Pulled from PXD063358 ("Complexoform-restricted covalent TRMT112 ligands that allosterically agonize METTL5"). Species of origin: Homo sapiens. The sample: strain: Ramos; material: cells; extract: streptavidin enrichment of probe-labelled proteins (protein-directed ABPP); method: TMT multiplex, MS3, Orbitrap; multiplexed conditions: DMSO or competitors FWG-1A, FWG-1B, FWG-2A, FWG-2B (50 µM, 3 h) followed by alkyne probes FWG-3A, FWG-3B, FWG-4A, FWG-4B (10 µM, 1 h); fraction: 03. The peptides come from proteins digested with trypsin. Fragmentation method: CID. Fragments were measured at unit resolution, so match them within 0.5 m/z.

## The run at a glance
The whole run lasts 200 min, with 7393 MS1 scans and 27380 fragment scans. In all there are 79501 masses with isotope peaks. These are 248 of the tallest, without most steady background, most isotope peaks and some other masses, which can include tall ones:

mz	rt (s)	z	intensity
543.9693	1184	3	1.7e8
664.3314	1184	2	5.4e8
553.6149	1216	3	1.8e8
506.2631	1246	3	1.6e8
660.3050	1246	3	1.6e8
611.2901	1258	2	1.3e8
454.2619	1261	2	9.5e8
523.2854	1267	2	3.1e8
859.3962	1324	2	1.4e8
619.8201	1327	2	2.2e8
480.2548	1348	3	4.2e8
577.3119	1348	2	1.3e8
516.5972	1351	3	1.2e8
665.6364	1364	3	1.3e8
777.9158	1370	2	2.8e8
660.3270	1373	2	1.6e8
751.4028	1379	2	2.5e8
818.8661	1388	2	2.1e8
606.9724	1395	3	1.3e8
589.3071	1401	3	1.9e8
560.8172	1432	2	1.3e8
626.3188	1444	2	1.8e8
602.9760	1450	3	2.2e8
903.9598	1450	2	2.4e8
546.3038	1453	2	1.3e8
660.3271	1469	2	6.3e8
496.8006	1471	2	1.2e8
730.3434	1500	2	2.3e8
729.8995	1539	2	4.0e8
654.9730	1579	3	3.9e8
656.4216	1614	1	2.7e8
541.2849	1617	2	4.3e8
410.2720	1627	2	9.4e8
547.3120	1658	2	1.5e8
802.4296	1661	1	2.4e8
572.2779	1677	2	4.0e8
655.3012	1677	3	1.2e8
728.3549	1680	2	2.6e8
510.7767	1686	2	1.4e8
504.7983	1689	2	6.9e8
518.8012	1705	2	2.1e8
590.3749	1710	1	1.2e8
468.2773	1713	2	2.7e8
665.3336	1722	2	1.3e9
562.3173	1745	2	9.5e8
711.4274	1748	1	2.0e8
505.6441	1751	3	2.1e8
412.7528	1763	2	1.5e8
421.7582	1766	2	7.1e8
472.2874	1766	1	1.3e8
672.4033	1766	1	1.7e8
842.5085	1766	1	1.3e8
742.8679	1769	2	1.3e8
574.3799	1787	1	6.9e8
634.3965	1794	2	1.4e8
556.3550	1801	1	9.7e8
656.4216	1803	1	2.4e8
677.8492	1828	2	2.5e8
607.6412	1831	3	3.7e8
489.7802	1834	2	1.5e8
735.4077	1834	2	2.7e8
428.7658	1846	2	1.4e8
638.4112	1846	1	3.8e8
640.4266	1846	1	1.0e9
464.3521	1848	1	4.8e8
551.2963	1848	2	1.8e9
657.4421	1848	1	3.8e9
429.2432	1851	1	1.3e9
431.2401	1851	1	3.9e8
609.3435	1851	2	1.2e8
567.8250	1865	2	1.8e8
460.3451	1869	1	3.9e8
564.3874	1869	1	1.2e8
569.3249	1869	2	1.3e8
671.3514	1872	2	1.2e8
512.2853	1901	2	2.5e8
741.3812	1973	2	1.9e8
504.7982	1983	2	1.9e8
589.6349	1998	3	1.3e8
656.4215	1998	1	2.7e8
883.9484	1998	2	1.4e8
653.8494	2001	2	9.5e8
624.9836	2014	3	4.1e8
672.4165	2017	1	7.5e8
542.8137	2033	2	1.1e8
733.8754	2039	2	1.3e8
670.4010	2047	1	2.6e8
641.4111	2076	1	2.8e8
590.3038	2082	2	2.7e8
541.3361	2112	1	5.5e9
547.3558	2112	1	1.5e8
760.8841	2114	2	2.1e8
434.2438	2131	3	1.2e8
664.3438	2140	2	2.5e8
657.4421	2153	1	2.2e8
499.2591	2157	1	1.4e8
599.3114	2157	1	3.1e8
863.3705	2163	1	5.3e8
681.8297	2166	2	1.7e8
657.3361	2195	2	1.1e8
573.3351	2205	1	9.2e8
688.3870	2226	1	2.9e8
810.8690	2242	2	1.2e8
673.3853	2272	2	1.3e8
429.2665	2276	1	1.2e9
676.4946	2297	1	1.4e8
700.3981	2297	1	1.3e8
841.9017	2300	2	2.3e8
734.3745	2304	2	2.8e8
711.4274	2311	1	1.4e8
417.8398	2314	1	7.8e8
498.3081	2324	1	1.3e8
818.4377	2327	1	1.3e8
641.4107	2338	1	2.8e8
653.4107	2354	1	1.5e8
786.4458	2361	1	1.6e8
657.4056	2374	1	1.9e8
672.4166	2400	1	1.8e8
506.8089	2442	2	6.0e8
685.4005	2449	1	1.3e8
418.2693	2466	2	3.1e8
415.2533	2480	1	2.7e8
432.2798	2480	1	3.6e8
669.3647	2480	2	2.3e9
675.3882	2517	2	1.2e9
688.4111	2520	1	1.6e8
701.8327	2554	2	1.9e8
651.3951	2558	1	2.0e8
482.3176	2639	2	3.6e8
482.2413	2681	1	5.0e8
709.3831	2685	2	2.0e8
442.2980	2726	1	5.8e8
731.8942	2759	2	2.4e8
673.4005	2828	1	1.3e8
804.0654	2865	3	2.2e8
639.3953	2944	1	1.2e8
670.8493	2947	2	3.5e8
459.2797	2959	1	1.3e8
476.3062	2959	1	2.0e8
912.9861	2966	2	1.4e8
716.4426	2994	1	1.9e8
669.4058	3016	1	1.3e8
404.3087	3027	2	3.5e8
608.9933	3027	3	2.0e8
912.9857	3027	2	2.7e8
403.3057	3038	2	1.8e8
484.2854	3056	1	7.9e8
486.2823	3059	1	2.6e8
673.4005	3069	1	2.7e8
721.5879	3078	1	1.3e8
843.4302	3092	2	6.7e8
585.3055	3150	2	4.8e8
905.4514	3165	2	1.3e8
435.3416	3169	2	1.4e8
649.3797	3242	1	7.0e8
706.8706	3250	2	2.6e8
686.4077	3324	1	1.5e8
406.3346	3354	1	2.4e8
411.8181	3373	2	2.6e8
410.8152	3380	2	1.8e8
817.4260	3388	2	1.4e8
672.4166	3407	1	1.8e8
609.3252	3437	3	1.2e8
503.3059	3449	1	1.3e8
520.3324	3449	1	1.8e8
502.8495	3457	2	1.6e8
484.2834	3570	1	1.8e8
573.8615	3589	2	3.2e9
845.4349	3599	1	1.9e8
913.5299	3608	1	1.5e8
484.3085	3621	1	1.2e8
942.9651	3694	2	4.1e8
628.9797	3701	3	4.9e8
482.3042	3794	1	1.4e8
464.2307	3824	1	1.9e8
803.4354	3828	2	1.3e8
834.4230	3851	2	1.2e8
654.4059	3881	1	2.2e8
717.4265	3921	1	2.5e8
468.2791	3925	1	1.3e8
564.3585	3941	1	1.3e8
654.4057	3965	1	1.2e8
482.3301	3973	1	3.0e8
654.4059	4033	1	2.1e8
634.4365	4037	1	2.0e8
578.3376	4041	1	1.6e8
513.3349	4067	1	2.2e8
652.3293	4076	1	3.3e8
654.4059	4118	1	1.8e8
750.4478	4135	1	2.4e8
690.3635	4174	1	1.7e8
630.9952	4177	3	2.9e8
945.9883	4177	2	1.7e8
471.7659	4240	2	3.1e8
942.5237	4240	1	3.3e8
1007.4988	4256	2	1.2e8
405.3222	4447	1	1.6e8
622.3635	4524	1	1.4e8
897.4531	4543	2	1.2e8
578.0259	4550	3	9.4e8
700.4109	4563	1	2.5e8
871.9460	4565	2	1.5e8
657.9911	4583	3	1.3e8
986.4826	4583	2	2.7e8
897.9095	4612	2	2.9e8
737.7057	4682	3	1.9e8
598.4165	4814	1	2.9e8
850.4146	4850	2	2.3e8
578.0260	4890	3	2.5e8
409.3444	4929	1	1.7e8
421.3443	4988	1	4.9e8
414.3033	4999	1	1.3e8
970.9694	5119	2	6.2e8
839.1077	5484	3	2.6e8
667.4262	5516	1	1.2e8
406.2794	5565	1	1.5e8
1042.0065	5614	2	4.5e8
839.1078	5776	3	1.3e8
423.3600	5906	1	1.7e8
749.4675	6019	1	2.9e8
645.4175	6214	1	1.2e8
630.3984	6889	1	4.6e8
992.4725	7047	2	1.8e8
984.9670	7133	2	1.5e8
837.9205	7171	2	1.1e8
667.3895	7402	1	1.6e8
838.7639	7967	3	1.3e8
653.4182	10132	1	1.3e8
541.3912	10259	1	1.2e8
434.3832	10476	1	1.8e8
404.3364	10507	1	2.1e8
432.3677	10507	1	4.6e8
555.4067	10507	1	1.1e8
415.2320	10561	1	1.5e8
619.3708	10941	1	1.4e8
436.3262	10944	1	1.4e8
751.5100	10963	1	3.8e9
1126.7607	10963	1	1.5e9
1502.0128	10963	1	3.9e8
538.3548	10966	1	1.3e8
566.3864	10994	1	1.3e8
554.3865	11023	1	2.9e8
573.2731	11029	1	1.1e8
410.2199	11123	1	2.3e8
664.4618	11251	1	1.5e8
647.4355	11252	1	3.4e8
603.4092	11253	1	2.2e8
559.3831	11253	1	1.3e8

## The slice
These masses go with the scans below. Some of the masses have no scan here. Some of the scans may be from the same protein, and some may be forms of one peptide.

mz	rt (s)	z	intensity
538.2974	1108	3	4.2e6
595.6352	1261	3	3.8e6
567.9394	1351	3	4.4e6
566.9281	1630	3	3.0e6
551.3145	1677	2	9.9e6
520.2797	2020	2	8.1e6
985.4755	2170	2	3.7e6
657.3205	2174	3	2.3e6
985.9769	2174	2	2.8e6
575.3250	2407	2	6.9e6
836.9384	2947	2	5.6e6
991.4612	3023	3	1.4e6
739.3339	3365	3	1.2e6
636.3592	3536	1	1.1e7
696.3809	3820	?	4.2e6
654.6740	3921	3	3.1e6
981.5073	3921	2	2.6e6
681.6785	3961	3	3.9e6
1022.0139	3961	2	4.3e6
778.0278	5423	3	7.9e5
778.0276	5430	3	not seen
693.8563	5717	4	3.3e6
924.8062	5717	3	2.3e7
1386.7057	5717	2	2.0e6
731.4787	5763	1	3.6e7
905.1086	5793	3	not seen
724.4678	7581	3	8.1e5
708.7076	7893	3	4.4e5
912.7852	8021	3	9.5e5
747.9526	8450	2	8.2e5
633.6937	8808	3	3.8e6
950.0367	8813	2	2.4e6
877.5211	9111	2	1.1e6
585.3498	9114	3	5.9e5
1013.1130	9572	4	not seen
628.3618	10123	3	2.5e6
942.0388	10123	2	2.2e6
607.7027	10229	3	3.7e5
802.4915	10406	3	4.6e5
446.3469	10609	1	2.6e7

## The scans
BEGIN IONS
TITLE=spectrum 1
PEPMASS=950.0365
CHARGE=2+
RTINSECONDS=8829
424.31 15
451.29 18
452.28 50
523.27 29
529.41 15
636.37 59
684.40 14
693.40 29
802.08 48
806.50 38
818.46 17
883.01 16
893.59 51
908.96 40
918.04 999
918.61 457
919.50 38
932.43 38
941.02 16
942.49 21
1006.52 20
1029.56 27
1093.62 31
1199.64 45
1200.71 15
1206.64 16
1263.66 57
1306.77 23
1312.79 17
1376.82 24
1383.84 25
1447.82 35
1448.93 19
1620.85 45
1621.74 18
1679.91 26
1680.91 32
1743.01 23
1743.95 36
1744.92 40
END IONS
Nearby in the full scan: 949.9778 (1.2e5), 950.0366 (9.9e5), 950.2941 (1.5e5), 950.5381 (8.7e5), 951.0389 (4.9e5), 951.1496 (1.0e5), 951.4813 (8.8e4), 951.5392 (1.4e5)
Candidate peptides:
- (tmtpro)-FALGLSGGSLVSM(ox)LAR - 90%
Protein: 6-phosphogluconolactonase (PGLS, O95336)
Fragment matches: [(424.31, "a(1)"), (452.28, "b(1)"), (523.27, "b(2)"), (636.37, "b(3)"), (693.40, "b(4)"), (806.50, "b(5)"), (893.59, "b(6)"), (1006.52, "y(10)"), (1093.62, "y(11)"), (1206.64, "y(12)"), (1263.66, "y(13)"), (1306.77, "b(11)"), (1447.82, "y(15)"), (1448.93, "y(15) isotope")]

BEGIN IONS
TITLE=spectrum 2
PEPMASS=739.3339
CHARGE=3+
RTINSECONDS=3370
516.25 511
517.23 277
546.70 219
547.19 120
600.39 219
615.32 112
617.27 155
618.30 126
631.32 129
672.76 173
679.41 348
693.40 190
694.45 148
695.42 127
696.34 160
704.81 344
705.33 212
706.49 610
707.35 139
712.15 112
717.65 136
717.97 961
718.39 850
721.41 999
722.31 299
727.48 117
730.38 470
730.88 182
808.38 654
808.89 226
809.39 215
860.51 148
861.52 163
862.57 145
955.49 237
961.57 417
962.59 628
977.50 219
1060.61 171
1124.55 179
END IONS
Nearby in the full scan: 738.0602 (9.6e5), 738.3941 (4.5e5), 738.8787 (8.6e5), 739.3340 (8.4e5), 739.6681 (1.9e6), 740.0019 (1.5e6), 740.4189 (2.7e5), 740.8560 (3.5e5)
Candidate peptides:
- (tmtpro)-GESDDFHM(ox)DFDSAVAPR - 90%
Protein: DNA topoisomerase 2-alpha (TOP2A, P11388)
Fragment matches: [(547.19, "y(14) 3+ or b(7) 2+"), (600.39, "y(6)"), (631.32, "y(11) 2+"), (693.40, "b(4)"), (704.81, "y(12) 2+"), (808.38, "b(5)"), (808.89, "b(11) 2+"), (955.49, "b(6)"), (977.50, "y(9)"), (1124.55, "y(10)")]

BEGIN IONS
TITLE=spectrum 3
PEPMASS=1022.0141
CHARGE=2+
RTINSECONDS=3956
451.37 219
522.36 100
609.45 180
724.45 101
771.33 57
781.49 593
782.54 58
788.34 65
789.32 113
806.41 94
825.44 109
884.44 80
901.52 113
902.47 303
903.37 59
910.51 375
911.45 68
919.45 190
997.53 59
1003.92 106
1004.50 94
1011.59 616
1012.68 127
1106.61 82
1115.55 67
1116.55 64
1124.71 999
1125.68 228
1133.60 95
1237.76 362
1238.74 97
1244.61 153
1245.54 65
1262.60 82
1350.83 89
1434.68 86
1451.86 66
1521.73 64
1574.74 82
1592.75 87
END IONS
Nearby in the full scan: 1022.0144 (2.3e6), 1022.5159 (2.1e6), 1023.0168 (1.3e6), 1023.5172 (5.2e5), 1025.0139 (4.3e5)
Candidate peptides:
- NSTEC(cam)TLILTEGDSAK(tmtpro) - 99%
Protein: DNA topoisomerase 2-alpha (TOP2A, P11388)
Fragment matches: [(451.37, "y(1)"), (522.36, "y(2)"), (609.45, "y(3)"), (724.45, "y(4)"), (781.49, "y(5)"), (782.54, "y(5) isotope"), (788.34, "b(7)-H2O"), (789.32, "b(7)-NH3"), (806.41, "b(7)"), (901.52, "b(8)-H2O"), (902.47, "b(8)-NH3"), (903.37, "b(8)-NH3 isotope"), (910.51, "y(6)"), (911.45, "y(6) isotope"), (919.45, "b(8)"), (1011.59, "y(7)"), (1012.68, "y(7) isotope"), (1106.61, "y(8)-H2O"), (1115.55, "b(10)-H2O"), (1124.71, "y(8)"), (1125.68, "y(8) isotope"), (1133.60, "b(10)"), (1237.76, "y(9)"), (1238.74, "y(9) isotope"), (1244.61, "b(11)-H2O"), (1262.60, "b(11)"), (1350.83, "y(10)"), (1434.68, "b(13)"), (1451.86, "y(11)"), (1521.73, "b(14)"), (1574.74, "b(15)-H2O"), (1592.75, "b(15)")]

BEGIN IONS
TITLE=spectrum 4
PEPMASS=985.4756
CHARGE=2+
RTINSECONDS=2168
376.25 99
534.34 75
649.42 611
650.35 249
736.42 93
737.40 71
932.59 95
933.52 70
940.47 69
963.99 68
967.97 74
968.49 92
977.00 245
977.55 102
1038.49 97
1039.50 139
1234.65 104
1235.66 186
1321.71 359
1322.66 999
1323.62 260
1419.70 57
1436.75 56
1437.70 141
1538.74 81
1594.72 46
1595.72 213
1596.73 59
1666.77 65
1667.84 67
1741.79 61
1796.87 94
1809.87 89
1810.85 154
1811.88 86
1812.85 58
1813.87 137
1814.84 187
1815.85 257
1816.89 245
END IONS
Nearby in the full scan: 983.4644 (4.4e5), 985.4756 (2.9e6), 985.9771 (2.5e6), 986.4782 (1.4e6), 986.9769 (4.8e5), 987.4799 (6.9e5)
Candidate peptides:
- (tmtpro)-AGTDSPVSC(cam)ASVTEER - 90%
Protein: Cell division cycle-associated protein 2 (CDCA2, Q69YH5)
Fragment matches: [(376.25, "b(1)"), (649.42, "b(4)"), (650.35, "b(4) isotope"), (736.42, "b(5)"), (932.59, "b(7)"), (1038.49, "y(9)"), (1234.65, "y(11)"), (1321.71, "y(12)"), (1594.72, "y(15)"), (1666.77, "b(14)"), (1667.84, "b(14) isotope")]

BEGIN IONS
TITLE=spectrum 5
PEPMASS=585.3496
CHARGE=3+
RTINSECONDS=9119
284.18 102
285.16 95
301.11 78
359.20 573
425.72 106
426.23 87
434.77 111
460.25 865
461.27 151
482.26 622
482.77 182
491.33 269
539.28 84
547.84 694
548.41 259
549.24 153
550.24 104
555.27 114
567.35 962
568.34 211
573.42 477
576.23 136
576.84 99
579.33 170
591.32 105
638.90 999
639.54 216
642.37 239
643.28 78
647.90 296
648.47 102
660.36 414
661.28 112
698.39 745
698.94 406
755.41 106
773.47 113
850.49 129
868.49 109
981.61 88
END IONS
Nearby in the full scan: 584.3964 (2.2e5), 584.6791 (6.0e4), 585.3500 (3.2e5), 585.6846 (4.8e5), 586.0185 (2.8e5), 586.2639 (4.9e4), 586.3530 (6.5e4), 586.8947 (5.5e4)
Candidate peptides:
- (tmtpro)-LYSLSLLSLTPSR - 99%
Protein: Protein KHNYN (KHNYN, O15037)
Fragment matches: [(359.20, "y(3)"), (434.77, "y(8)-H2O 2+ or b(5) 2+"), (460.25, "y(4)"), (461.27, "y(4) isotope"), (482.26, "b(6)-H2O 2+"), (491.33, "b(6) 2+"), (547.84, "b(7) 2+"), (573.42, "y(5)"), (591.32, "b(8) 2+"), (638.90, "b(9)-H2O 2+"), (642.37, "y(6)-H2O"), (643.28, "y(6)-H2O isotope"), (647.90, "b(9) 2+"), (660.36, "y(6)"), (661.28, "y(6) isotope"), (698.39, "b(10) 2+"), (755.41, "y(7)-H2O"), (773.47, "y(7)"), (850.49, "b(5)-H2O"), (868.49, "b(5)"), (981.61, "b(6)")]

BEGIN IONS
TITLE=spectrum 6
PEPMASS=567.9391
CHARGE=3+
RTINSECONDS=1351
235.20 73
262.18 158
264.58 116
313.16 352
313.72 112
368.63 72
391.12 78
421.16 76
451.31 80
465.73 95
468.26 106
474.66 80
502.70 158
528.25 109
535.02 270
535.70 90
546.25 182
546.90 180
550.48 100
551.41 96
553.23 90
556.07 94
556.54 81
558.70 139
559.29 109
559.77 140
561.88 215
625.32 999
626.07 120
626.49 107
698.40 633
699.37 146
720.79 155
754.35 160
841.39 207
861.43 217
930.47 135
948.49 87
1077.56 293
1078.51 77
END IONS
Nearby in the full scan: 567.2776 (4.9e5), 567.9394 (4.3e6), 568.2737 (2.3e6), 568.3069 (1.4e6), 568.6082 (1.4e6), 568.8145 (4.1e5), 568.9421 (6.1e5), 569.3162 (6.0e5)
Candidate peptides:
- (tmtpro)-YTEYSEPHESR - 99%
Protein: Isoform 2 of Myocyte-specific enhancer factor 2B (MEF2B, Q02080-2) (or a close relative)
Fragment matches: [(262.18, "y(2)"), (313.16, "y(5) 2+"), (368.63, "y(6)-H2O 2+"), (391.12, "y(3)"), (421.16, "y(7) 2+"), (465.73, "b(5)-H2O 2+"), (468.26, "b(1)"), (474.66, "b(5) 2+"), (502.70, "y(8) 2+"), (528.25, "y(4)"), (625.32, "y(5)"), (698.40, "b(3)"), (699.37, "b(3) isotope"), (720.79, "b(9) 2+"), (754.35, "y(6)"), (841.39, "y(7)"), (861.43, "b(4)"), (930.47, "b(5)-H2O"), (948.49, "b(5)"), (1077.56, "b(6)"), (1078.51, "b(6) isotope")]

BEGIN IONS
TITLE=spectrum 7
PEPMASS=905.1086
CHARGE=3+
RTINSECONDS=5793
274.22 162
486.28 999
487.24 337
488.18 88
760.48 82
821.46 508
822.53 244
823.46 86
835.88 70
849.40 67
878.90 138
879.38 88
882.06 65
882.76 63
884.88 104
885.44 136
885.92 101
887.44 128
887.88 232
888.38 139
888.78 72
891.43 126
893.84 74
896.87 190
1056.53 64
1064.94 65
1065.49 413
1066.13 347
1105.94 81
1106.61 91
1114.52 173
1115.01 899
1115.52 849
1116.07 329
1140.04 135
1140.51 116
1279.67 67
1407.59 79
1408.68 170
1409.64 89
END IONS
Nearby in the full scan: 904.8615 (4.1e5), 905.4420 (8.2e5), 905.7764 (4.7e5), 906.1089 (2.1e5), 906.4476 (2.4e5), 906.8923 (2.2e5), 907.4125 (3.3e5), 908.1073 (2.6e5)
Candidate peptides:
- (tmtpro)-GSSDAVSPDTFTAEVSSDAVPDVR - 60%
- none of these - 40%
Protein: Cell division cycle-associated protein 2 (CDCA2, Q69YH5), if the peptide is right
Fragment matches: [(274.22, "y(2)"), (486.28, "y(4)"), (487.24, "y(4) isotope"), (821.46, "b(6)"), (822.53, "b(6) isotope"), (835.88, "b(14) 2+"), (884.88, "b(15) 2+"), (1065.49, "b(19) 2+"), (1105.94, "b(20)-H2O 2+ or b(20)-NH3 2+"), (1115.01, "b(20) 2+")]

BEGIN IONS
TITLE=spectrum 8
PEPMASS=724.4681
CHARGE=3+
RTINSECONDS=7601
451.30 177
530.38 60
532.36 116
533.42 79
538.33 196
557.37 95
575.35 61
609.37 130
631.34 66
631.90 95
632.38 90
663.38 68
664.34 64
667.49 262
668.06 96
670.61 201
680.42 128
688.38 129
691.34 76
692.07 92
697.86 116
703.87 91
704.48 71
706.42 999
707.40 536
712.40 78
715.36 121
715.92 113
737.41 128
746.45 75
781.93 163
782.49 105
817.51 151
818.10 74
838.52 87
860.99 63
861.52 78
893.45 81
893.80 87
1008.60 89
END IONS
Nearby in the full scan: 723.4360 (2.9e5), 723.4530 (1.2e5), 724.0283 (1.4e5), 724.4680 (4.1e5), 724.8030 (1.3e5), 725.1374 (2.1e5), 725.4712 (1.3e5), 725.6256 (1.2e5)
Candidate peptides:
- (tmtpro)-K(tmtpro)ILVSLATGAASK(tmtpro) - 99%
Protein: Meiosis regulator and mRNA stability factor 1 (MARF1, Q9Y4F3)
Fragment matches: [(451.30, "y(1)"), (532.36, "b(4) 2+"), (538.33, "y(2)"), (575.35, "b(5) 2+"), (609.37, "y(3)"), (631.90, "b(6) 2+"), (663.38, "y(4)-NH3"), (667.49, "b(7) 2+"), (680.42, "y(4)"), (737.41, "y(5)"), (746.45, "b(9) 2+"), (781.93, "b(10) 2+"), (817.51, "b(11) 2+"), (838.52, "y(6)"), (861.52, "b(12) 2+")]

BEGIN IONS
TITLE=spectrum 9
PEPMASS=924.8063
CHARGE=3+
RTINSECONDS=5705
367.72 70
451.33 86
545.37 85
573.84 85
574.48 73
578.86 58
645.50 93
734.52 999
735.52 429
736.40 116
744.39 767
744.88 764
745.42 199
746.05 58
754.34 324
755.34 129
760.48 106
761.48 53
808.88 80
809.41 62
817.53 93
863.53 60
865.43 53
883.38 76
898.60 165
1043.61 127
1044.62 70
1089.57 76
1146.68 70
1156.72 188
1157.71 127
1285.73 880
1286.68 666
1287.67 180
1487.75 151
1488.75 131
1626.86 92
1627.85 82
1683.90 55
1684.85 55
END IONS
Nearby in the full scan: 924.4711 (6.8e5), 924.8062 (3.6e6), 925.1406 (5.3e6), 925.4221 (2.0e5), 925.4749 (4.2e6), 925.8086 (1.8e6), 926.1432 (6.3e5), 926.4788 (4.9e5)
Candidate peptides:
- (tmtpro)-GIGLDGPELEPDEGPEEPGEK(tmtpro) - 99%
Protein: Isoform 2 of Myocyte-specific enhancer factor 2B (MEF2B, Q02080-2) (or a close relative)
Fragment matches: [(367.72, "y(4) 2+"), (451.33, "y(1)"), (545.37, "y(7) 2+"), (573.84, "y(8) 2+"), (578.86, "b(9) 2+"), (645.50, "b(4)"), (734.52, "y(4)"), (735.52, "y(4) isotope"), (744.39, "y(11) 2+"), (760.48, "b(5)"), (761.48, "b(5) isotope"), (808.88, "y(12) 2+"), (817.53, "b(6)"), (863.53, "y(5)"), (865.43, "y(13) 2+"), (1043.61, "b(8)"), (1044.62, "b(8) isotope"), (1089.57, "y(7)"), (1146.68, "y(8)"), (1156.72, "b(9)"), (1157.71, "b(9) isotope"), (1285.73, "b(10)"), (1286.68, "b(10) isotope"), (1487.75, "y(11)"), (1488.75, "y(11) isotope"), (1626.86, "b(13)"), (1627.85, "b(13) isotope"), (1683.90, "b(14)"), (1684.85, "b(14) isotope")]

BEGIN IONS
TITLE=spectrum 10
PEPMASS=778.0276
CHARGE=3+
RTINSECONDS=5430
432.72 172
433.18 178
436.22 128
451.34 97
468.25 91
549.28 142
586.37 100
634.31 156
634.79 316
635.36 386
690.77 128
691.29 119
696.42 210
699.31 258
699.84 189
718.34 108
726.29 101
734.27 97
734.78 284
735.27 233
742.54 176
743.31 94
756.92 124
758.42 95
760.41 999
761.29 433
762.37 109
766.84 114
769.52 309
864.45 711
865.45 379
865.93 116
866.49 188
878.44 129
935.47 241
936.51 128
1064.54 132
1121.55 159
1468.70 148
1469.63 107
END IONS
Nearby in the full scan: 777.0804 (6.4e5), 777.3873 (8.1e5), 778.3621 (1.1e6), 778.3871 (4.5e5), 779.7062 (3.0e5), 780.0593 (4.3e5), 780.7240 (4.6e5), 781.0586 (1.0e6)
Candidate peptides:
- (tmtpro)-EAEDEENFEAPAFLNM(ox)R - 99%
Protein: Cell division cycle-associated protein 2 (CDCA2, Q69YH5)
Fragment matches: [(432.72, "y(7) 2+"), (436.22, "y(3)"), (468.25, "y(8) 2+"), (549.28, "y(4)"), (634.31, "b(3)"), (634.79, "b(8) 2+"), (696.42, "y(5)"), (699.31, "b(9) 2+"), (734.78, "b(10) 2+"), (864.45, "y(7)"), (865.45, "y(7) isotope"), (878.44, "b(5)"), (935.47, "y(8)"), (936.51, "y(8) isotope"), (1064.54, "y(9)"), (1121.55, "b(7)"), (1468.70, "b(10)"), (1469.63, "b(10) isotope")]

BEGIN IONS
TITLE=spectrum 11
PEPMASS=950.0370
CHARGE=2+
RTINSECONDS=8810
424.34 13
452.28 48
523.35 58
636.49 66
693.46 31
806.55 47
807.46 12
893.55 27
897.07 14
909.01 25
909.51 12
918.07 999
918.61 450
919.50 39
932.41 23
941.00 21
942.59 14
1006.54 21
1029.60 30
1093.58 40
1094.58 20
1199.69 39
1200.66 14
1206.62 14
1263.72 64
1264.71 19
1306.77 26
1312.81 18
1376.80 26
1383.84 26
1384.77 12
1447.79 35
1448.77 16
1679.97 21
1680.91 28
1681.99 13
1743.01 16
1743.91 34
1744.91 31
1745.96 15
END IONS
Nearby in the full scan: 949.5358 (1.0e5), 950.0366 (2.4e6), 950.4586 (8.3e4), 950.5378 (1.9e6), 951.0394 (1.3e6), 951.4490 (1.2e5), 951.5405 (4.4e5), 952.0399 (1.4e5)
The same precursor as scan 1 and at about the same time. Recurring here: scan 1's b(4), b(5), b(6), b(11), y(10), y(11), y(13) and y(15).
Candidate peptides:
- (tmtpro)-FALGLSGGSLVSM(ox)LAR - 99%
Protein: 6-phosphogluconolactonase (PGLS, O95336)
Fragment matches: [(424.34, "a(1)"), (452.28, "b(1)"), (523.35, "b(2)"), (636.49, "b(3)"), (693.46, "b(4)"), (806.55, "b(5)"), (807.46, "b(5) isotope"), (893.55, "b(6)"), (932.41, "y(9)-NH3"), (941.00, "prec-H2O 2+"), (1006.54, "y(10)"), (1093.58, "y(11)"), (1263.72, "y(13)"), (1264.71, "y(13) isotope"), (1306.77, "b(11)"), (1376.80, "y(14)"), (1447.79, "y(15)"), (1448.77, "y(15) isotope")]

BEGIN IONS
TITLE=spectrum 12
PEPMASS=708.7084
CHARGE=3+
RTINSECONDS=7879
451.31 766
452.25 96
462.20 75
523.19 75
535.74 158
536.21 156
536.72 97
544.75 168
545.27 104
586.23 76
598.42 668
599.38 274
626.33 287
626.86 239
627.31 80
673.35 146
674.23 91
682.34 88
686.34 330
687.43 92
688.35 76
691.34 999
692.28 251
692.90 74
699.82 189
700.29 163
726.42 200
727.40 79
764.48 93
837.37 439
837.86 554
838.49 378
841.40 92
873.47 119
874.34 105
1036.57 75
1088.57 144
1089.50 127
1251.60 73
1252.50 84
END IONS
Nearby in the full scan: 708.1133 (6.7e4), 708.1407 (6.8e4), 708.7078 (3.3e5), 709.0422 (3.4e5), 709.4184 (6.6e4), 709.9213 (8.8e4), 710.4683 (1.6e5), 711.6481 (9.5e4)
Candidate peptides:
- (tmtpro)-AM(ox)YPGTFYFQFK(tmtpro) - 99%
Protein: DNA dC->dU-editing enzyme APOBEC-3C (APOBEC3C, Q9NRW3)
Fragment matches: [(451.31, "y(1)"), (452.25, "y(1) isotope"), (462.20, "b(6)-H2O 2+"), (523.19, "b(2)"), (535.74, "b(7)-H2O 2+"), (544.75, "b(7) 2+"), (598.42, "y(2)"), (599.38, "y(2) isotope"), (626.33, "b(8) 2+"), (686.34, "b(3)"), (687.43, "b(3) isotope"), (699.82, "b(9) 2+"), (726.42, "y(3)"), (727.40, "y(3) isotope"), (837.86, "b(11) 2+"), (873.47, "y(4)"), (1036.57, "y(5)"), (1088.57, "b(7)"), (1251.60, "b(8)")]

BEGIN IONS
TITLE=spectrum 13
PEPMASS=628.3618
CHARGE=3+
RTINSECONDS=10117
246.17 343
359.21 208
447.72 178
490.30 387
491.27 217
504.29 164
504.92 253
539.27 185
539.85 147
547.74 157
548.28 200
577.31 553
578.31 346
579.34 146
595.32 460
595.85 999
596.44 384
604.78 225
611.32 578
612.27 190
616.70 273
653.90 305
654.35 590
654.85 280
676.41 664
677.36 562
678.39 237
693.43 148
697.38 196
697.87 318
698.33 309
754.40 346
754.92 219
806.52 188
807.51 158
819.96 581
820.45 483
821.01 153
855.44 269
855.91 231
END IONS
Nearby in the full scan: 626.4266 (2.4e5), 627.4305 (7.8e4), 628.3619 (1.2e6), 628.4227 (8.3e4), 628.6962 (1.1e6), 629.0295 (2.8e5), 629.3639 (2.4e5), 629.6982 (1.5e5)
Candidate peptides:
- (tmtpro)-FALGLSGGSLVSMLAR - 90%
Protein: 6-phosphogluconolactonase (PGLS, O95336)
Fragment matches: [(246.17, "y(2)"), (359.21, "y(3)"), (490.30, "y(4)"), (504.29, "b(8) 2+"), (548.28, "b(9) 2+"), (577.31, "y(5)"), (595.85, "y(12) 2+"), (604.78, "b(10) 2+"), (654.35, "b(11) 2+"), (676.41, "y(6)"), (693.43, "b(4)"), (697.87, "b(12) 2+"), (806.52, "b(5)"), (819.96, "b(14) 2+"), (855.44, "b(15) 2+")]

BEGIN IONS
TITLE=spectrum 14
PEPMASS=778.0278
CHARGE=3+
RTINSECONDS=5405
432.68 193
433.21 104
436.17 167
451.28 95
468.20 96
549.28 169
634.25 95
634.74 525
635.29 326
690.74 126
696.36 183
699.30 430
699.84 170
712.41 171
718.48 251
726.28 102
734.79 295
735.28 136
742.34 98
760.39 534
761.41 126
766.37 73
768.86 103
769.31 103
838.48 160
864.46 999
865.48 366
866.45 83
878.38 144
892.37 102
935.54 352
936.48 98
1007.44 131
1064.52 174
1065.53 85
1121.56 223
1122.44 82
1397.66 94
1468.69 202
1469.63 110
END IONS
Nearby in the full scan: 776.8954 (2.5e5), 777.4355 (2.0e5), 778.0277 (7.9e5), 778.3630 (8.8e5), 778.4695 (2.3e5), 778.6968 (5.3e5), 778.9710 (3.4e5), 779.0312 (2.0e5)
Same precursor as scan 10 and at about the same time. Recurring here: that scan's y(3), y(4), y(5), y(7), y(7) 2+, y(8), y(8) 2+ and y(9).
Candidate peptides:
- (tmtpro)-EAEDEENFEAPAFLNM(ox)R - 99%
Protein: Cell division cycle-associated protein 2 (CDCA2, Q69YH5)
Fragment matches: [(432.68, "y(7) 2+"), (436.17, "y(3)"), (468.20, "y(8) 2+"), (549.28, "y(4)"), (634.74, "b(8) 2+"), (696.36, "y(5)"), (699.30, "b(9) 2+"), (734.79, "b(10) 2+"), (864.46, "y(7)"), (865.48, "y(7) isotope"), (878.38, "b(5)"), (892.37, "b(13) 2+"), (935.54, "y(8)"), (936.48, "y(8) isotope"), (1007.44, "b(6)"), (1064.52, "y(9)"), (1065.53, "y(9) isotope"), (1121.56, "b(7)"), (1122.44, "b(7) isotope"), (1397.66, "b(9)"), (1468.69, "b(10)"), (1469.63, "b(10) isotope")]

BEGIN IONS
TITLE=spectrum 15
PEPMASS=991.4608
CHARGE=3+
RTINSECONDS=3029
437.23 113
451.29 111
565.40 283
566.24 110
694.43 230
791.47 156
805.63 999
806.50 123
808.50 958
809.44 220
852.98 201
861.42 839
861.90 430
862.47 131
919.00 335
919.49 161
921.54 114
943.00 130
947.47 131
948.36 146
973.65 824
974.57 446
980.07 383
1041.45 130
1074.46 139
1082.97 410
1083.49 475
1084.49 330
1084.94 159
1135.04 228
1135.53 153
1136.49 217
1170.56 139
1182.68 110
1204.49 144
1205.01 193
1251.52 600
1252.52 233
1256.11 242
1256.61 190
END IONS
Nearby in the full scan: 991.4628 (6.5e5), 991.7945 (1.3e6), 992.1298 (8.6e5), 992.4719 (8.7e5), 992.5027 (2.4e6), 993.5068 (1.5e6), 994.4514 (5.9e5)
Candidate peptides:
- SSSSLGNATSDEDPNTNIM(ox)NINENK(tmtpro) - 99%
Protein: Cell division cycle-associated protein 2 (CDCA2, Q69YH5)
Fragment matches: [(451.29, "y(1)"), (565.40, "y(2)"), (566.24, "y(2) isotope"), (694.43, "y(3)"), (791.47, "y(4)-NH3"), (808.50, "y(4)"), (809.44, "y(4) isotope"), (861.42, "y(12) 2+"), (919.00, "y(13) 2+"), (921.54, "y(5)"), (1041.45, "y(15) 2+"), (1082.97, "b(21) 2+"), (1084.94, "y(16) 2+"), (1135.04, "y(17) 2+"), (1136.49, "b(12)"), (1170.56, "y(18) 2+"), (1182.68, "y(7)"), (1204.49, "b(23) 2+"), (1251.52, "b(13)"), (1252.52, "b(13) isotope"), (1256.11, "y(20) 2+")]

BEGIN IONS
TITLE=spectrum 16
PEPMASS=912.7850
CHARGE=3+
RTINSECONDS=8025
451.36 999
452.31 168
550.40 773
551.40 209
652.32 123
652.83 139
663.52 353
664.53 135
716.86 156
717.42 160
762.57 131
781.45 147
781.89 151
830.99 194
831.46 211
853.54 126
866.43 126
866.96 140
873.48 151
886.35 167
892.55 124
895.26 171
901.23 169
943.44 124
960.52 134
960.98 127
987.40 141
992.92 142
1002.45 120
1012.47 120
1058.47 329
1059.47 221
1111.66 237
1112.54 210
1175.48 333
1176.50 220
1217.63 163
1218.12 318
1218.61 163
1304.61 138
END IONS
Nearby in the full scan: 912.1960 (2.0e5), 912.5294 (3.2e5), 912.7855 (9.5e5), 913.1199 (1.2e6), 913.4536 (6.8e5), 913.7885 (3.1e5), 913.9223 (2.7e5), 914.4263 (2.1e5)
Candidate peptides:
- (ac)-MEPNDSTSTAVEEPDSLEVLVK(tmtpro) - 99%
Protein: Large proline-rich protein BAG6 (BAG6, P46379)
Fragment matches: [(451.36, "y(1)"), (452.31, "y(1) isotope"), (550.40, "y(2)"), (551.40, "y(2) isotope"), (652.83, "b(12) 2+"), (663.52, "y(3)"), (664.53, "y(3) isotope"), (717.42, "b(13) 2+"), (762.57, "y(4)"), (781.89, "y(11) 2+"), (831.46, "y(12) 2+"), (866.43, "y(13) 2+"), (886.35, "b(8)-H2O"), (960.52, "y(15) 2+"), (987.40, "b(9)-H2O"), (1058.47, "b(10)-H2O"), (1059.47, "b(10)-H2O isotope"), (1175.48, "b(11)"), (1176.50, "b(11) isotope"), (1218.12, "y(20) 2+"), (1304.61, "b(12)")]

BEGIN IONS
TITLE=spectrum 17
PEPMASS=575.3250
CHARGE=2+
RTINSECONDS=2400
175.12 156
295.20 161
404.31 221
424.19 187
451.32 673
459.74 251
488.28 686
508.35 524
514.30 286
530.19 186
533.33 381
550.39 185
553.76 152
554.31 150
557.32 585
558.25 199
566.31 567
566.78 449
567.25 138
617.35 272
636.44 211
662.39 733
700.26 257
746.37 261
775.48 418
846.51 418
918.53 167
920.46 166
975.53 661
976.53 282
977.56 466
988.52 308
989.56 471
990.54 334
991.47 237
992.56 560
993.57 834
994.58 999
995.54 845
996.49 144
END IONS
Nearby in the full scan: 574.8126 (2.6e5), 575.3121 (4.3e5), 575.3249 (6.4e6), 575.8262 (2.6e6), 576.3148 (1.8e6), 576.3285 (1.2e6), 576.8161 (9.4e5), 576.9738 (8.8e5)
Candidate peptides:
- (tmtpro)-VEELAER - 99%
Protein: Protein KHNYN (KHNYN, O15037)
Fragment matches: [(175.12, "y(1)"), (404.31, "b(1)"), (488.28, "y(4)"), (533.33, "b(2)"), (566.31, "prec-H2O 2+"), (617.35, "y(5)"), (662.39, "b(3)"), (746.37, "y(6)"), (775.48, "b(4)"), (846.51, "b(5)"), (975.53, "b(6)"), (976.53, "b(6) isotope")]

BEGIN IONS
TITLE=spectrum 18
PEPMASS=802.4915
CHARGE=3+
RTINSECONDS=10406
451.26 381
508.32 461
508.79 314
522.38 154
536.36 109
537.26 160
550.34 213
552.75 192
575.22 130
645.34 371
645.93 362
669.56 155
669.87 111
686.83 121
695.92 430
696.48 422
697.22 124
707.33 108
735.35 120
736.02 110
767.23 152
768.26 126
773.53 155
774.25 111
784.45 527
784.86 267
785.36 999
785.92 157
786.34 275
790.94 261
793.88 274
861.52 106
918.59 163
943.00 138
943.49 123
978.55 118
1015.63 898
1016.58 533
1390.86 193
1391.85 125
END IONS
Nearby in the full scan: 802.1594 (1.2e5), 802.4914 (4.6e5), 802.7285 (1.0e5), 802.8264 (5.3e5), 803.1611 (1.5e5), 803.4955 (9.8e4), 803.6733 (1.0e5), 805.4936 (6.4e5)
Candidate peptides:
- (tmtpro)-YLIIALLNATPGPDVVK(tmtpro) - 90%
Protein: Intron Large complex component GCFC2 (GCFC2, P16383)
Fragment matches: [(451.26, "y(1)"), (508.32, "y(7) 2+"), (550.34, "y(2)"), (645.34, "b(9) 2+"), (686.83, "b(10)-H2O 2+"), (695.92, "b(10) 2+"), (735.35, "b(11)-H2O 2+"), (790.94, "y(13)-H2O 2+"), (861.52, "y(5)"), (918.59, "y(6)"), (978.55, "b(16) 2+"), (1015.63, "y(7)"), (1016.58, "y(7) isotope"), (1390.86, "b(10)"), (1391.85, "b(10) isotope")]

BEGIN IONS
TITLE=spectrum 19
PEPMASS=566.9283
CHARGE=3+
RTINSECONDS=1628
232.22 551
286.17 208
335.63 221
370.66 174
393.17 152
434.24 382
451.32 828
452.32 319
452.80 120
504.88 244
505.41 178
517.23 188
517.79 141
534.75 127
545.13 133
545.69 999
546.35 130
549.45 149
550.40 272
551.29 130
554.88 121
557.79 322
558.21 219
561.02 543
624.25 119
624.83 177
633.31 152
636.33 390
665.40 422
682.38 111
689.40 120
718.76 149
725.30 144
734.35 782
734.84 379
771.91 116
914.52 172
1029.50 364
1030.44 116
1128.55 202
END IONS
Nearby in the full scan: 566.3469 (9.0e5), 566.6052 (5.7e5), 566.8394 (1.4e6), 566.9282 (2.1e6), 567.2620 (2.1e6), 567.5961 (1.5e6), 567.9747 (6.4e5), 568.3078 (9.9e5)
Candidate peptides:
- (tmtpro)-AEMYDDVHSDGR - 99%
Protein: SURP and G-patch domain-containing protein 2 (SUGP2, Q8IX01)
Fragment matches: [(232.22, "y(2)"), (286.17, "y(5) 2+"), (335.63, "y(6) 2+"), (393.17, "y(7) 2+ or y(10)-H2O 3+"), (434.24, "y(4)"), (505.41, "b(2)"), (561.02, "prec-H2O 3+"), (624.25, "b(8)-H2O 2+"), (633.31, "b(8) 2+"), (636.33, "b(3)"), (725.30, "b(10)-H2O 2+"), (734.35, "b(10) 2+"), (914.52, "b(5)"), (1029.50, "b(6)"), (1030.44, "b(6) isotope"), (1128.55, "b(7)")]

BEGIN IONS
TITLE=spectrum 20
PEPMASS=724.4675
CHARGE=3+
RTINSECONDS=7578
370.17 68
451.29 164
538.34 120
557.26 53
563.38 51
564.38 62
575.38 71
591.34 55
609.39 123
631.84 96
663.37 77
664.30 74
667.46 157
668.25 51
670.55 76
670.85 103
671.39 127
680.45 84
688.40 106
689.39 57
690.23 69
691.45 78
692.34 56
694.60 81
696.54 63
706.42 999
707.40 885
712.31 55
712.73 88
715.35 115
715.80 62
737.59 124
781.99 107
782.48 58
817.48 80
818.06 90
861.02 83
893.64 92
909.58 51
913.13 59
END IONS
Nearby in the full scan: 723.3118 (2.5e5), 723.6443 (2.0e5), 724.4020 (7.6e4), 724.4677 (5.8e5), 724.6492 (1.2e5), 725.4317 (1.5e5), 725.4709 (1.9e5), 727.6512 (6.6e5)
Same precursor as scan 8 and at about the same time. Recurring here: that scan's b(7) 2+, b(10) 2+, b(11) 2+, b(12) 2+, y(1), y(2), y(3) and y(4).
Candidate peptides:
- (tmtpro)-K(tmtpro)ILVSLATGAASK(tmtpro) - 99%
Protein: Meiosis regulator and mRNA stability factor 1 (MARF1, Q9Y4F3)
Fragment matches: [(451.29, "y(1)"), (538.34, "y(2)"), (575.38, "b(5) 2+"), (591.34, "y(3)-H2O"), (609.39, "y(3)"), (631.84, "b(6) 2+"), (663.37, "y(4)-NH3"), (667.46, "b(7) 2+"), (680.45, "y(4)"), (781.99, "b(10) 2+"), (817.48, "b(11) 2+"), (861.02, "b(12) 2+"), (909.58, "y(7)")]

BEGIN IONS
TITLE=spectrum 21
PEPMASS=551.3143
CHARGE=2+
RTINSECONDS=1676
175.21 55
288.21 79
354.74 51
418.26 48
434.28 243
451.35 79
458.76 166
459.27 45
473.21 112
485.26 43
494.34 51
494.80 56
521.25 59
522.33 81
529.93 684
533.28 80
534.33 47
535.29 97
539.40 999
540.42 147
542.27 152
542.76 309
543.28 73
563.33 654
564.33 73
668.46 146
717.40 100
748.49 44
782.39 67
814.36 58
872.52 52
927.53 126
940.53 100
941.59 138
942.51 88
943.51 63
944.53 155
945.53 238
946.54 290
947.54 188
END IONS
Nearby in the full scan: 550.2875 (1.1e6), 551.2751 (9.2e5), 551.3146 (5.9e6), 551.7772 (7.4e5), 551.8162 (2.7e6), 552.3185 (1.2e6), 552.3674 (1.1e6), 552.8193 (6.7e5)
Candidate peptides:
- (tmtpro)-EEPGPLR - 99%
Protein: Endonuclease III-like protein 1 (NTHL1, P78549)
Fragment matches: [(175.21, "y(1)"), (288.21, "y(2)"), (434.28, "b(1)"), (521.25, "y(5)-H2O"), (522.33, "y(5)-NH3"), (535.29, "a(2)"), (539.40, "y(5)"), (540.42, "y(5) isotope"), (542.76, "prec-H2O 2+"), (563.33, "b(2)"), (564.33, "b(2) isotope"), (668.46, "y(6)"), (717.40, "b(4)"), (814.36, "b(5)"), (927.53, "b(6)")]

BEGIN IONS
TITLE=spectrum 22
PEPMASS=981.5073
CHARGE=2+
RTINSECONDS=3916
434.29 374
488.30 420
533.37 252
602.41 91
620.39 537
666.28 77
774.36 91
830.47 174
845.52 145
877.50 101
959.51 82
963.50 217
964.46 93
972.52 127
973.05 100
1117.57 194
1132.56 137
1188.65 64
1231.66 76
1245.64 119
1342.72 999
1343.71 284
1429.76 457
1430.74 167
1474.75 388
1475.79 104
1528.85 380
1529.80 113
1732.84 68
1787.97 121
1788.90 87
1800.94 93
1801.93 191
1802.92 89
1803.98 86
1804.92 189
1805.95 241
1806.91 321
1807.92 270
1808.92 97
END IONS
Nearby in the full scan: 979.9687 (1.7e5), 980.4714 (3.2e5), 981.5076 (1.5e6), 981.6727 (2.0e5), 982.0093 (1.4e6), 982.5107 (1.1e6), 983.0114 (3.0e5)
Candidate peptides:
- (tmtpro)-EVSPGAGTEVQDALER - 99%
Protein: NAD(+) hydrolase SARM1 (SARM1, Q6SZW1)
Fragment matches: [(434.29, "b(1)"), (488.30, "y(4)"), (533.37, "b(2)"), (602.41, "b(3)-H2O"), (620.39, "b(3)"), (774.36, "b(5)"), (830.47, "y(7)"), (845.52, "b(6)"), (959.51, "y(8)"), (972.52, "prec-H2O 2+"), (1117.57, "y(10)"), (1132.56, "b(9)"), (1188.65, "y(11)"), (1231.66, "b(10)"), (1245.64, "y(12)"), (1342.72, "y(13)"), (1343.71, "y(13) isotope"), (1429.76, "y(14)"), (1430.74, "y(14) isotope"), (1474.75, "b(12)"), (1475.79, "b(12) isotope"), (1528.85, "y(15)"), (1529.80, "y(15) isotope"), (1787.97, "b(15)"), (1788.90, "b(15) isotope")]

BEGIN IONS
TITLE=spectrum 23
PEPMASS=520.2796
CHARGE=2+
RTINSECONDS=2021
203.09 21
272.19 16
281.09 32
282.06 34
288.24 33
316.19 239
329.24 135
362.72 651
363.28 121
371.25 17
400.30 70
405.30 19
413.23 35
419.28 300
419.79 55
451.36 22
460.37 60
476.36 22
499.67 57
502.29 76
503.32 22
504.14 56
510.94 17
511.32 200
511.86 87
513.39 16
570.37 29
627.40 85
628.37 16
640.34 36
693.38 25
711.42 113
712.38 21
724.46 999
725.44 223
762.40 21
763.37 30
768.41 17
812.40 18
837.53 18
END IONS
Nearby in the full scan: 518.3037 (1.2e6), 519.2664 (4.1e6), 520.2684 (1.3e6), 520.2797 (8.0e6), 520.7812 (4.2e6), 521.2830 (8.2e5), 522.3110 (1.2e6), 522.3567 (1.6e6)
Candidate peptides:
- SDLPGGLAGPR - 99%
Protein: Isoform 2 of Myocyte-specific enhancer factor 2B (MEF2B, Q02080-2) (or a close relative)
Fragment matches: [(203.09, "b(2)"), (272.19, "y(2)"), (288.24, "a(3)"), (316.19, "b(3)"), (329.24, "y(3)"), (362.72, "y(8) 2+"), (400.30, "y(4)"), (413.23, "b(4)"), (419.28, "y(9) 2+"), (511.32, "prec-H2O 2+"), (570.37, "y(6)"), (627.40, "y(7)"), (628.37, "y(7) isotope"), (640.34, "b(7)"), (693.38, "b(8)-H2O"), (711.42, "b(8)"), (712.38, "b(8) isotope"), (724.46, "y(8)"), (725.44, "y(8) isotope"), (768.41, "b(9)")]

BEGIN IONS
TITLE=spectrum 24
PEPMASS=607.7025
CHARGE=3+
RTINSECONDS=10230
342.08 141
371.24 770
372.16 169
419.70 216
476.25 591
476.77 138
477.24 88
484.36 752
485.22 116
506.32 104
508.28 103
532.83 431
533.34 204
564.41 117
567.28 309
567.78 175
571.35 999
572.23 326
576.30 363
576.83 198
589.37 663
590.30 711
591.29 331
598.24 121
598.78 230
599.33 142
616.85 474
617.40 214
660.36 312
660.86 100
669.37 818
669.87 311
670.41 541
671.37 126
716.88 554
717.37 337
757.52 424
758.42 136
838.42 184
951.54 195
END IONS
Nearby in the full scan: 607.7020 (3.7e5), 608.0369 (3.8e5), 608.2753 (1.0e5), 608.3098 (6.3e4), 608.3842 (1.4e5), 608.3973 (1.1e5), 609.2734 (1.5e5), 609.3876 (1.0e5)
Candidate peptides:
- (tmtpro)-FFAPALISVSLPVR - 99%
Protein: Centromere protein I (CENPI, Q92674)
Fragment matches: [(371.24, "y(3)"), (372.16, "y(3) isotope"), (419.70, "b(5) 2+"), (484.36, "y(4)"), (485.22, "y(4) isotope"), (532.83, "b(7) 2+"), (571.35, "y(5)"), (572.23, "y(5) isotope"), (576.30, "b(8) 2+ or y(11) 2+"), (599.33, "b(2)"), (616.85, "b(9)-H2O 2+"), (660.36, "b(10)-H2O 2+"), (669.37, "b(10) 2+"), (670.41, "y(6) or b(3)"), (716.88, "b(11)-H2O 2+"), (757.52, "y(7)"), (758.42, "y(7) isotope"), (838.42, "b(5)"), (951.54, "b(6)")]

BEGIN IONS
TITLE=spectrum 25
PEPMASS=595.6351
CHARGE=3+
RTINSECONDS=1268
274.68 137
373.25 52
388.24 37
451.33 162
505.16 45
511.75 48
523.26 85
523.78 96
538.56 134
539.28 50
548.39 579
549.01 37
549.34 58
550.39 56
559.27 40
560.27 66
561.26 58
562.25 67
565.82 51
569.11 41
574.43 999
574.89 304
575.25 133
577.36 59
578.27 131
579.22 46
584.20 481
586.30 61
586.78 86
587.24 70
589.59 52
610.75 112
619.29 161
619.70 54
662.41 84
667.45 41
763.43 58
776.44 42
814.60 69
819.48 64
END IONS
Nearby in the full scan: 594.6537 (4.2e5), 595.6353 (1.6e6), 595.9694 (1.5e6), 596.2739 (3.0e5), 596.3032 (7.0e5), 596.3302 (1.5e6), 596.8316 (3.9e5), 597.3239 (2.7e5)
Candidate peptides:
- EHDPVGQM(ox)VNNPK(tmtpro) - 99%
Protein: Exportin-2 (CSE1L, P55060)
Fragment matches: [(274.68, "y(2) 2+"), (451.33, "y(1)"), (505.16, "b(9) 2+"), (511.75, "y(6) 2+"), (548.39, "y(2)"), (560.27, "b(5)-H2O"), (562.25, "b(10) 2+"), (578.27, "b(5)"), (579.22, "b(5) isotope"), (610.75, "b(11)-NH3 2+ or b(11)-H2O 2+"), (619.29, "b(11) 2+"), (662.41, "y(3)"), (763.43, "b(7)"), (776.44, "y(4)")]

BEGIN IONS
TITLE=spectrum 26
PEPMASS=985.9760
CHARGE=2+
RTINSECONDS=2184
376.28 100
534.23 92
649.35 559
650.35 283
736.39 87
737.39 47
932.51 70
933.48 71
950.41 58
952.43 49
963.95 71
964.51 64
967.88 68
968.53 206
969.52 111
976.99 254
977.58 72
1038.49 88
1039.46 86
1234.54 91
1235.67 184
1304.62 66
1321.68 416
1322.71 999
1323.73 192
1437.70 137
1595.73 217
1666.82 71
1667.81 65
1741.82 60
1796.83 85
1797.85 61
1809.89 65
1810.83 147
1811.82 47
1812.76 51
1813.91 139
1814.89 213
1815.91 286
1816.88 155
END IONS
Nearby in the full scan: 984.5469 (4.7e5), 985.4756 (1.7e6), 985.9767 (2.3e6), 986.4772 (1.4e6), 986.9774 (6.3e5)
Candidate peptides:
- (tmtpro)-AGTDSPVSC(cam)ASVTEER isolated at M+1 - 90%
Protein: Cell division cycle-associated protein 2 (CDCA2, Q69YH5)
Fragment matches: [(376.28, "b(1)"), (534.23, "y(4) or b(3)"), (649.35, "b(4)"), (650.35, "b(4) isotope"), (736.39, "b(5)"), (737.39, "b(5) isotope"), (932.51, "b(7)"), (933.48, "y(8)-H2O"), (1038.49, "y(9)"), (1234.54, "y(11)"), (1304.62, "y(12)-NH3"), (1321.68, "y(12)"), (1666.82, "b(14)"), (1667.81, "b(14) isotope")]

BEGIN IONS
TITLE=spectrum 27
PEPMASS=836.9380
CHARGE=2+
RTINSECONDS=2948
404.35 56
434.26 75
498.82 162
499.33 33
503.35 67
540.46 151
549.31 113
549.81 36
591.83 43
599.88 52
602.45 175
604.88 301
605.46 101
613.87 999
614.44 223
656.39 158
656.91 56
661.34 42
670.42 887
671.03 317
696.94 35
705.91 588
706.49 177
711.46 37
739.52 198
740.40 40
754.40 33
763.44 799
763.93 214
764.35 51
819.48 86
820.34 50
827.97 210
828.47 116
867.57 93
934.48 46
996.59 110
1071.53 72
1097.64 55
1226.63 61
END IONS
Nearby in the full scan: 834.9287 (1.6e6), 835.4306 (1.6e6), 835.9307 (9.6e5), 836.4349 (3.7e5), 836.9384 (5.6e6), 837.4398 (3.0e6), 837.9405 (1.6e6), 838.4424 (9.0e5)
Candidate peptides:
- (tmtpro)-VVVHQETEIADE - 99%
Protein: Protein 4.1 (EPB41, P11171)
Fragment matches: [(404.35, "b(1)"), (498.82, "b(6) 2+"), (503.35, "b(2)"), (540.46, "b(7)-H2O 2+"), (549.31, "b(7) 2+"), (602.45, "b(3)"), (613.87, "b(8) 2+"), (670.42, "b(9) 2+"), (705.91, "b(10) 2+"), (711.46, "a(4)"), (739.52, "b(4)"), (740.40, "b(4) isotope"), (763.44, "b(11) 2+"), (827.97, "prec-H2O 2+"), (867.57, "b(5)"), (934.48, "y(8)"), (996.59, "b(6)"), (1071.53, "y(9)"), (1097.64, "b(7)"), (1226.63, "b(8)")]

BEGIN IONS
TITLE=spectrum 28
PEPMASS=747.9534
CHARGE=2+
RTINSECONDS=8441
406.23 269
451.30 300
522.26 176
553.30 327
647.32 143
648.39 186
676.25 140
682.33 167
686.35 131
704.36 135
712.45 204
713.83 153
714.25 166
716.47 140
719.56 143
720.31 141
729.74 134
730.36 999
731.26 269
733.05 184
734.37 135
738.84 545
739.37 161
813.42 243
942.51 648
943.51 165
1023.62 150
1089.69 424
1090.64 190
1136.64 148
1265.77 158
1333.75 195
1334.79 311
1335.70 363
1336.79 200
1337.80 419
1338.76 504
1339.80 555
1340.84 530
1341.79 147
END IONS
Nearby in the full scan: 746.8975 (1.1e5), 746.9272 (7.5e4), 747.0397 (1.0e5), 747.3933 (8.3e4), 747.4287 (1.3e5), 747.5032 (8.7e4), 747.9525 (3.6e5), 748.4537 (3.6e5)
Candidate peptides:
- (tmtpro)-TFPYPLLLAR - 99%
Protein: Isoform 2 of Myocyte-specific enhancer factor 2B (MEF2B, Q02080-2)
Fragment matches: [(406.23, "b(1)"), (553.30, "b(2)"), (682.33, "y(6)"), (738.84, "prec-H2O 2+"), (813.42, "b(4)"), (942.51, "y(8)"), (943.51, "y(8) isotope"), (1023.62, "b(6)"), (1089.69, "y(9)"), (1090.64, "y(9) isotope"), (1136.64, "b(7)")]

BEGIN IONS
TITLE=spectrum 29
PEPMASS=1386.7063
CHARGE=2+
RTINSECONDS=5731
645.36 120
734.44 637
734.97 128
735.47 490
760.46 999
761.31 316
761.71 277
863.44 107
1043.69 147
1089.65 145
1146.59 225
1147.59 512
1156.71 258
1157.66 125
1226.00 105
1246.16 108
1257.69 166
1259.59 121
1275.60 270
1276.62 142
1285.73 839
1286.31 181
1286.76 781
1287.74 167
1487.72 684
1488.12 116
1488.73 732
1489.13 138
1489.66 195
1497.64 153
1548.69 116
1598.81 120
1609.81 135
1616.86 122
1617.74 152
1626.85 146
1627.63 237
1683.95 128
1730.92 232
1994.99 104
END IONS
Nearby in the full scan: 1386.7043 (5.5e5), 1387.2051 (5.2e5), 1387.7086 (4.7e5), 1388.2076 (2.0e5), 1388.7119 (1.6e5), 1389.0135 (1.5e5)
The same neutral mass as scan 9, at another charge and at about the same time. The peaks in common include scan 9's b(10), b(13), b(14), y(4), y(5), y(7), y(8) and y(11).
Candidate peptides:
- (tmtpro)-GIGLDGPELEPDEGPEEPGEK(tmtpro) - 99%
Protein: Isoform 2 of Myocyte-specific enhancer factor 2B (MEF2B, Q02080-2) (or a close relative)
Fragment matches: [(645.36, "b(4)"), (734.44, "y(4)"), (760.46, "b(5)"), (761.31, "b(5) isotope"), (863.44, "y(5)"), (1043.69, "b(8)"), (1089.65, "y(7)"), (1146.59, "y(8)"), (1156.71, "b(9)"), (1157.66, "b(9) isotope"), (1257.69, "a(10) or y(9)-H2O"), (1275.60, "y(9)"), (1276.62, "y(9) isotope"), (1285.73, "b(10)"), (1487.72, "y(11)"), (1497.64, "b(12)"), (1598.81, "y(12)-H2O or a(13)"), (1616.86, "y(12)"), (1617.74, "y(12) isotope"), (1626.85, "b(13)"), (1683.95, "b(14)"), (1994.99, "y(16)-H2O")]

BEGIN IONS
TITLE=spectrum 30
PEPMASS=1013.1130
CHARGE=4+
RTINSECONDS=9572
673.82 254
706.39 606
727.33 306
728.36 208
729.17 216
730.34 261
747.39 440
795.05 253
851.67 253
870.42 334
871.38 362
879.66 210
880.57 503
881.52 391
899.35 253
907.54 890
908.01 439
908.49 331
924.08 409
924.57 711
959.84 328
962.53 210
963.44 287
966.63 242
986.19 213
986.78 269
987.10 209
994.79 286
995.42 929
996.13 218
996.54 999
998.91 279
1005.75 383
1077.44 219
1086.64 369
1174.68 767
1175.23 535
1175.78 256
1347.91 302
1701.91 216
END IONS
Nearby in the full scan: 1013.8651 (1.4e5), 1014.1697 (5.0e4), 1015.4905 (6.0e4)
Candidate peptides:
- (tmtpro)-IM(ox)LTTPQQIQLNPLQPVPVVK(tmtpro)PAVLPGTK(tmtpro) - 60%
- none of these - 40%
Protein: Transcription initiation factor TFIID subunit 4 (TAF4, O00268), if the peptide is right
Fragment matches: [(673.82, "b(9) 2+"), (706.39, "y(4)"), (851.67, "b(12) 2+"), (880.57, "b(5)"), (907.54, "y(12) 2+"), (1005.75, "y(14) 2+"), (1086.64, "y(8)"), (1174.68, "y(17) 2+"), (1701.91, "b(12)")]

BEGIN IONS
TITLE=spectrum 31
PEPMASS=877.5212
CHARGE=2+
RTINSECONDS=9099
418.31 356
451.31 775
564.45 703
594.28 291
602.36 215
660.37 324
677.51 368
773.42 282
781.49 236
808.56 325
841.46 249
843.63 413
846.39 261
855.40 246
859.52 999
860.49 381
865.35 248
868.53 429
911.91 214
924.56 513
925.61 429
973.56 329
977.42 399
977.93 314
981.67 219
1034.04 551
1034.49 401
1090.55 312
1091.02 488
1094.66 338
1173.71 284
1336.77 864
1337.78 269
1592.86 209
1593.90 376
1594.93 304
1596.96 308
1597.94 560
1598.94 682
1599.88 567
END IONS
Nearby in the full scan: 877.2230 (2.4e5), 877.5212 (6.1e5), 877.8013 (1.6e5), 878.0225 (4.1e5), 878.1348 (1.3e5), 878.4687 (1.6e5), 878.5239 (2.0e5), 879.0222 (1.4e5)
Same neutral mass as scan 5, at another charge and at about the same time. Recurring here: scan 5's b(6), y(6) and y(7).
Candidate peptides:
- (tmtpro)-LYSLSLLSLTPSR - 99%
Protein: Protein KHNYN (KHNYN, O15037)
Fragment matches: [(418.31, "b(1)"), (660.37, "y(6)"), (773.42, "y(7)"), (781.49, "b(4)"), (973.56, "y(9)"), (981.67, "b(6)"), (1094.66, "b(7)"), (1173.71, "y(11)"), (1336.77, "y(12)"), (1337.78, "y(12) isotope")]

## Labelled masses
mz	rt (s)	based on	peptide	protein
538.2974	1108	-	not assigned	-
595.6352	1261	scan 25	EHDPVGQM(ox)VNNPK(tmtpro)	CSE1L
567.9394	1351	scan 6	(tmtpro)-YTEYSEPHESR	MEF2B (or a close relative)
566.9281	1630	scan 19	(tmtpro)-AEMYDDVHSDGR	SUGP2
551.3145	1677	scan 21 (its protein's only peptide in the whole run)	(tmtpro)-EEPGPLR	NTHL1 (rests on one peptide)
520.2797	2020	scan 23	SDLPGGLAGPR	MEF2B (or a close relative)
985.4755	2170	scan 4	(tmtpro)-AGTDSPVSC(cam)ASVTEER	CDCA2
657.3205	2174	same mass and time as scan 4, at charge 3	(tmtpro)-AGTDSPVSC(cam)ASVTEER	CDCA2
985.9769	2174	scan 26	(tmtpro)-AGTDSPVSC(cam)ASVTEER isolated at M+1	CDCA2
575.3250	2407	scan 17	(tmtpro)-VEELAER	KHNYN
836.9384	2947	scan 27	(tmtpro)-VVVHQETEIADE	EPB41
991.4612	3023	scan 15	SSSSLGNATSDEDPNTNIM(ox)NINENK(tmtpro)	CDCA2
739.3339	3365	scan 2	(tmtpro)-GESDDFHM(ox)DFDSAVAPR	TOP2A
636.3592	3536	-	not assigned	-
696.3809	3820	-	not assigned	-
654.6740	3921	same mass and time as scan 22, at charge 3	(tmtpro)-EVSPGAGTEVQDALER	SARM1
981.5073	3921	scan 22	(tmtpro)-EVSPGAGTEVQDALER	SARM1
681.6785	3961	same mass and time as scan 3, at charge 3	NSTEC(cam)TLILTEGDSAK(tmtpro)	TOP2A
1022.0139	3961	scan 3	NSTEC(cam)TLILTEGDSAK(tmtpro)	TOP2A
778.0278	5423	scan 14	(tmtpro)-EAEDEENFEAPAFLNM(ox)R	CDCA2
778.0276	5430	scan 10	(tmtpro)-EAEDEENFEAPAFLNM(ox)R	CDCA2
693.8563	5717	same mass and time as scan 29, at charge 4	(tmtpro)-GIGLDGPELEPDEGPEEPGEK(tmtpro)	MEF2B (or a close relative)
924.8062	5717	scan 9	(tmtpro)-GIGLDGPELEPDEGPEEPGEK(tmtpro)	MEF2B (or a close relative)
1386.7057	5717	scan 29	(tmtpro)-GIGLDGPELEPDEGPEEPGEK(tmtpro)	MEF2B (or a close relative)
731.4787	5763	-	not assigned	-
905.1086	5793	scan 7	(tmtpro)-GSSDAVSPDTFTAEVSSDAVPDVR (uncertain)	CDCA2, if the peptide is right
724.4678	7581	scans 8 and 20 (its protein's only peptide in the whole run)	(tmtpro)-K(tmtpro)ILVSLATGAASK(tmtpro)	MARF1 (rests on one peptide)
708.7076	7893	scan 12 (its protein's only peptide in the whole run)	(tmtpro)-AM(ox)YPGTFYFQFK(tmtpro)	APOBEC3C (rests on one peptide)
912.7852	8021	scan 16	(ac)-MEPNDSTSTAVEEPDSLEVLVK(tmtpro)	BAG6
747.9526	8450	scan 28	(tmtpro)-TFPYPLLLAR	MEF2B
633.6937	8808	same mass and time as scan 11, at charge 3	(tmtpro)-FALGLSGGSLVSM(ox)LAR	PGLS
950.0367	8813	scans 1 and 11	(tmtpro)-FALGLSGGSLVSM(ox)LAR	PGLS
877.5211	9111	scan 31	(tmtpro)-LYSLSLLSLTPSR	KHNYN
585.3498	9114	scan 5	(tmtpro)-LYSLSLLSLTPSR	KHNYN
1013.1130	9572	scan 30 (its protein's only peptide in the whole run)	(tmtpro)-IM(ox)LTTPQQIQLNPLQPVPVVK(tmtpro)PAVLPGTK(tmtpro) (uncertain)	TAF4, if the peptide is right (rests on one peptide)
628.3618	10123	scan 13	(tmtpro)-FALGLSGGSLVSMLAR	PGLS
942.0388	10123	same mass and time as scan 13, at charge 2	(tmtpro)-FALGLSGGSLVSMLAR	PGLS
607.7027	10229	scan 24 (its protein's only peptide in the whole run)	(tmtpro)-FFAPALISVSLPVR	CENPI (rests on one peptide)
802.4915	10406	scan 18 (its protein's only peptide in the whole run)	(tmtpro)-YLIIALLNATPGPDVVK(tmtpro)	GCFC2 (rests on one peptide)
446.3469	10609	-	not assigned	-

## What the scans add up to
- Scans 2 and 3: 2 peptides of DNA topoisomerase 2-alpha (TOP2A, P11388). These scans cover residues 451-466 and 1493-1509 of its 1531 residues.
- Scans 4, 10, 14, 15 and 26: 3 peptides of Cell division cycle-associated protein 2 (CDCA2, Q69YH5). These scans cover residues 372-388, 665-689 and 706-721 of its 1023 residues. Scan 7 may belong here too.
- Scans 5, 17 and 31: 2 peptides of Protein KHNYN (KHNYN, O15037). These scans cover residues 135-141 and 501-513 of its 678 residues.
- Scans 6, 9, 23, 28 and 29: 4 peptides of Isoform 2 of Myocyte-specific enhancer factor 2B (MEF2B, Q02080-2). These scans cover residues 69-79, 92-112, 209-219 and 336-345 of its 368 residues. 3 of the peptides could also come from a close relative.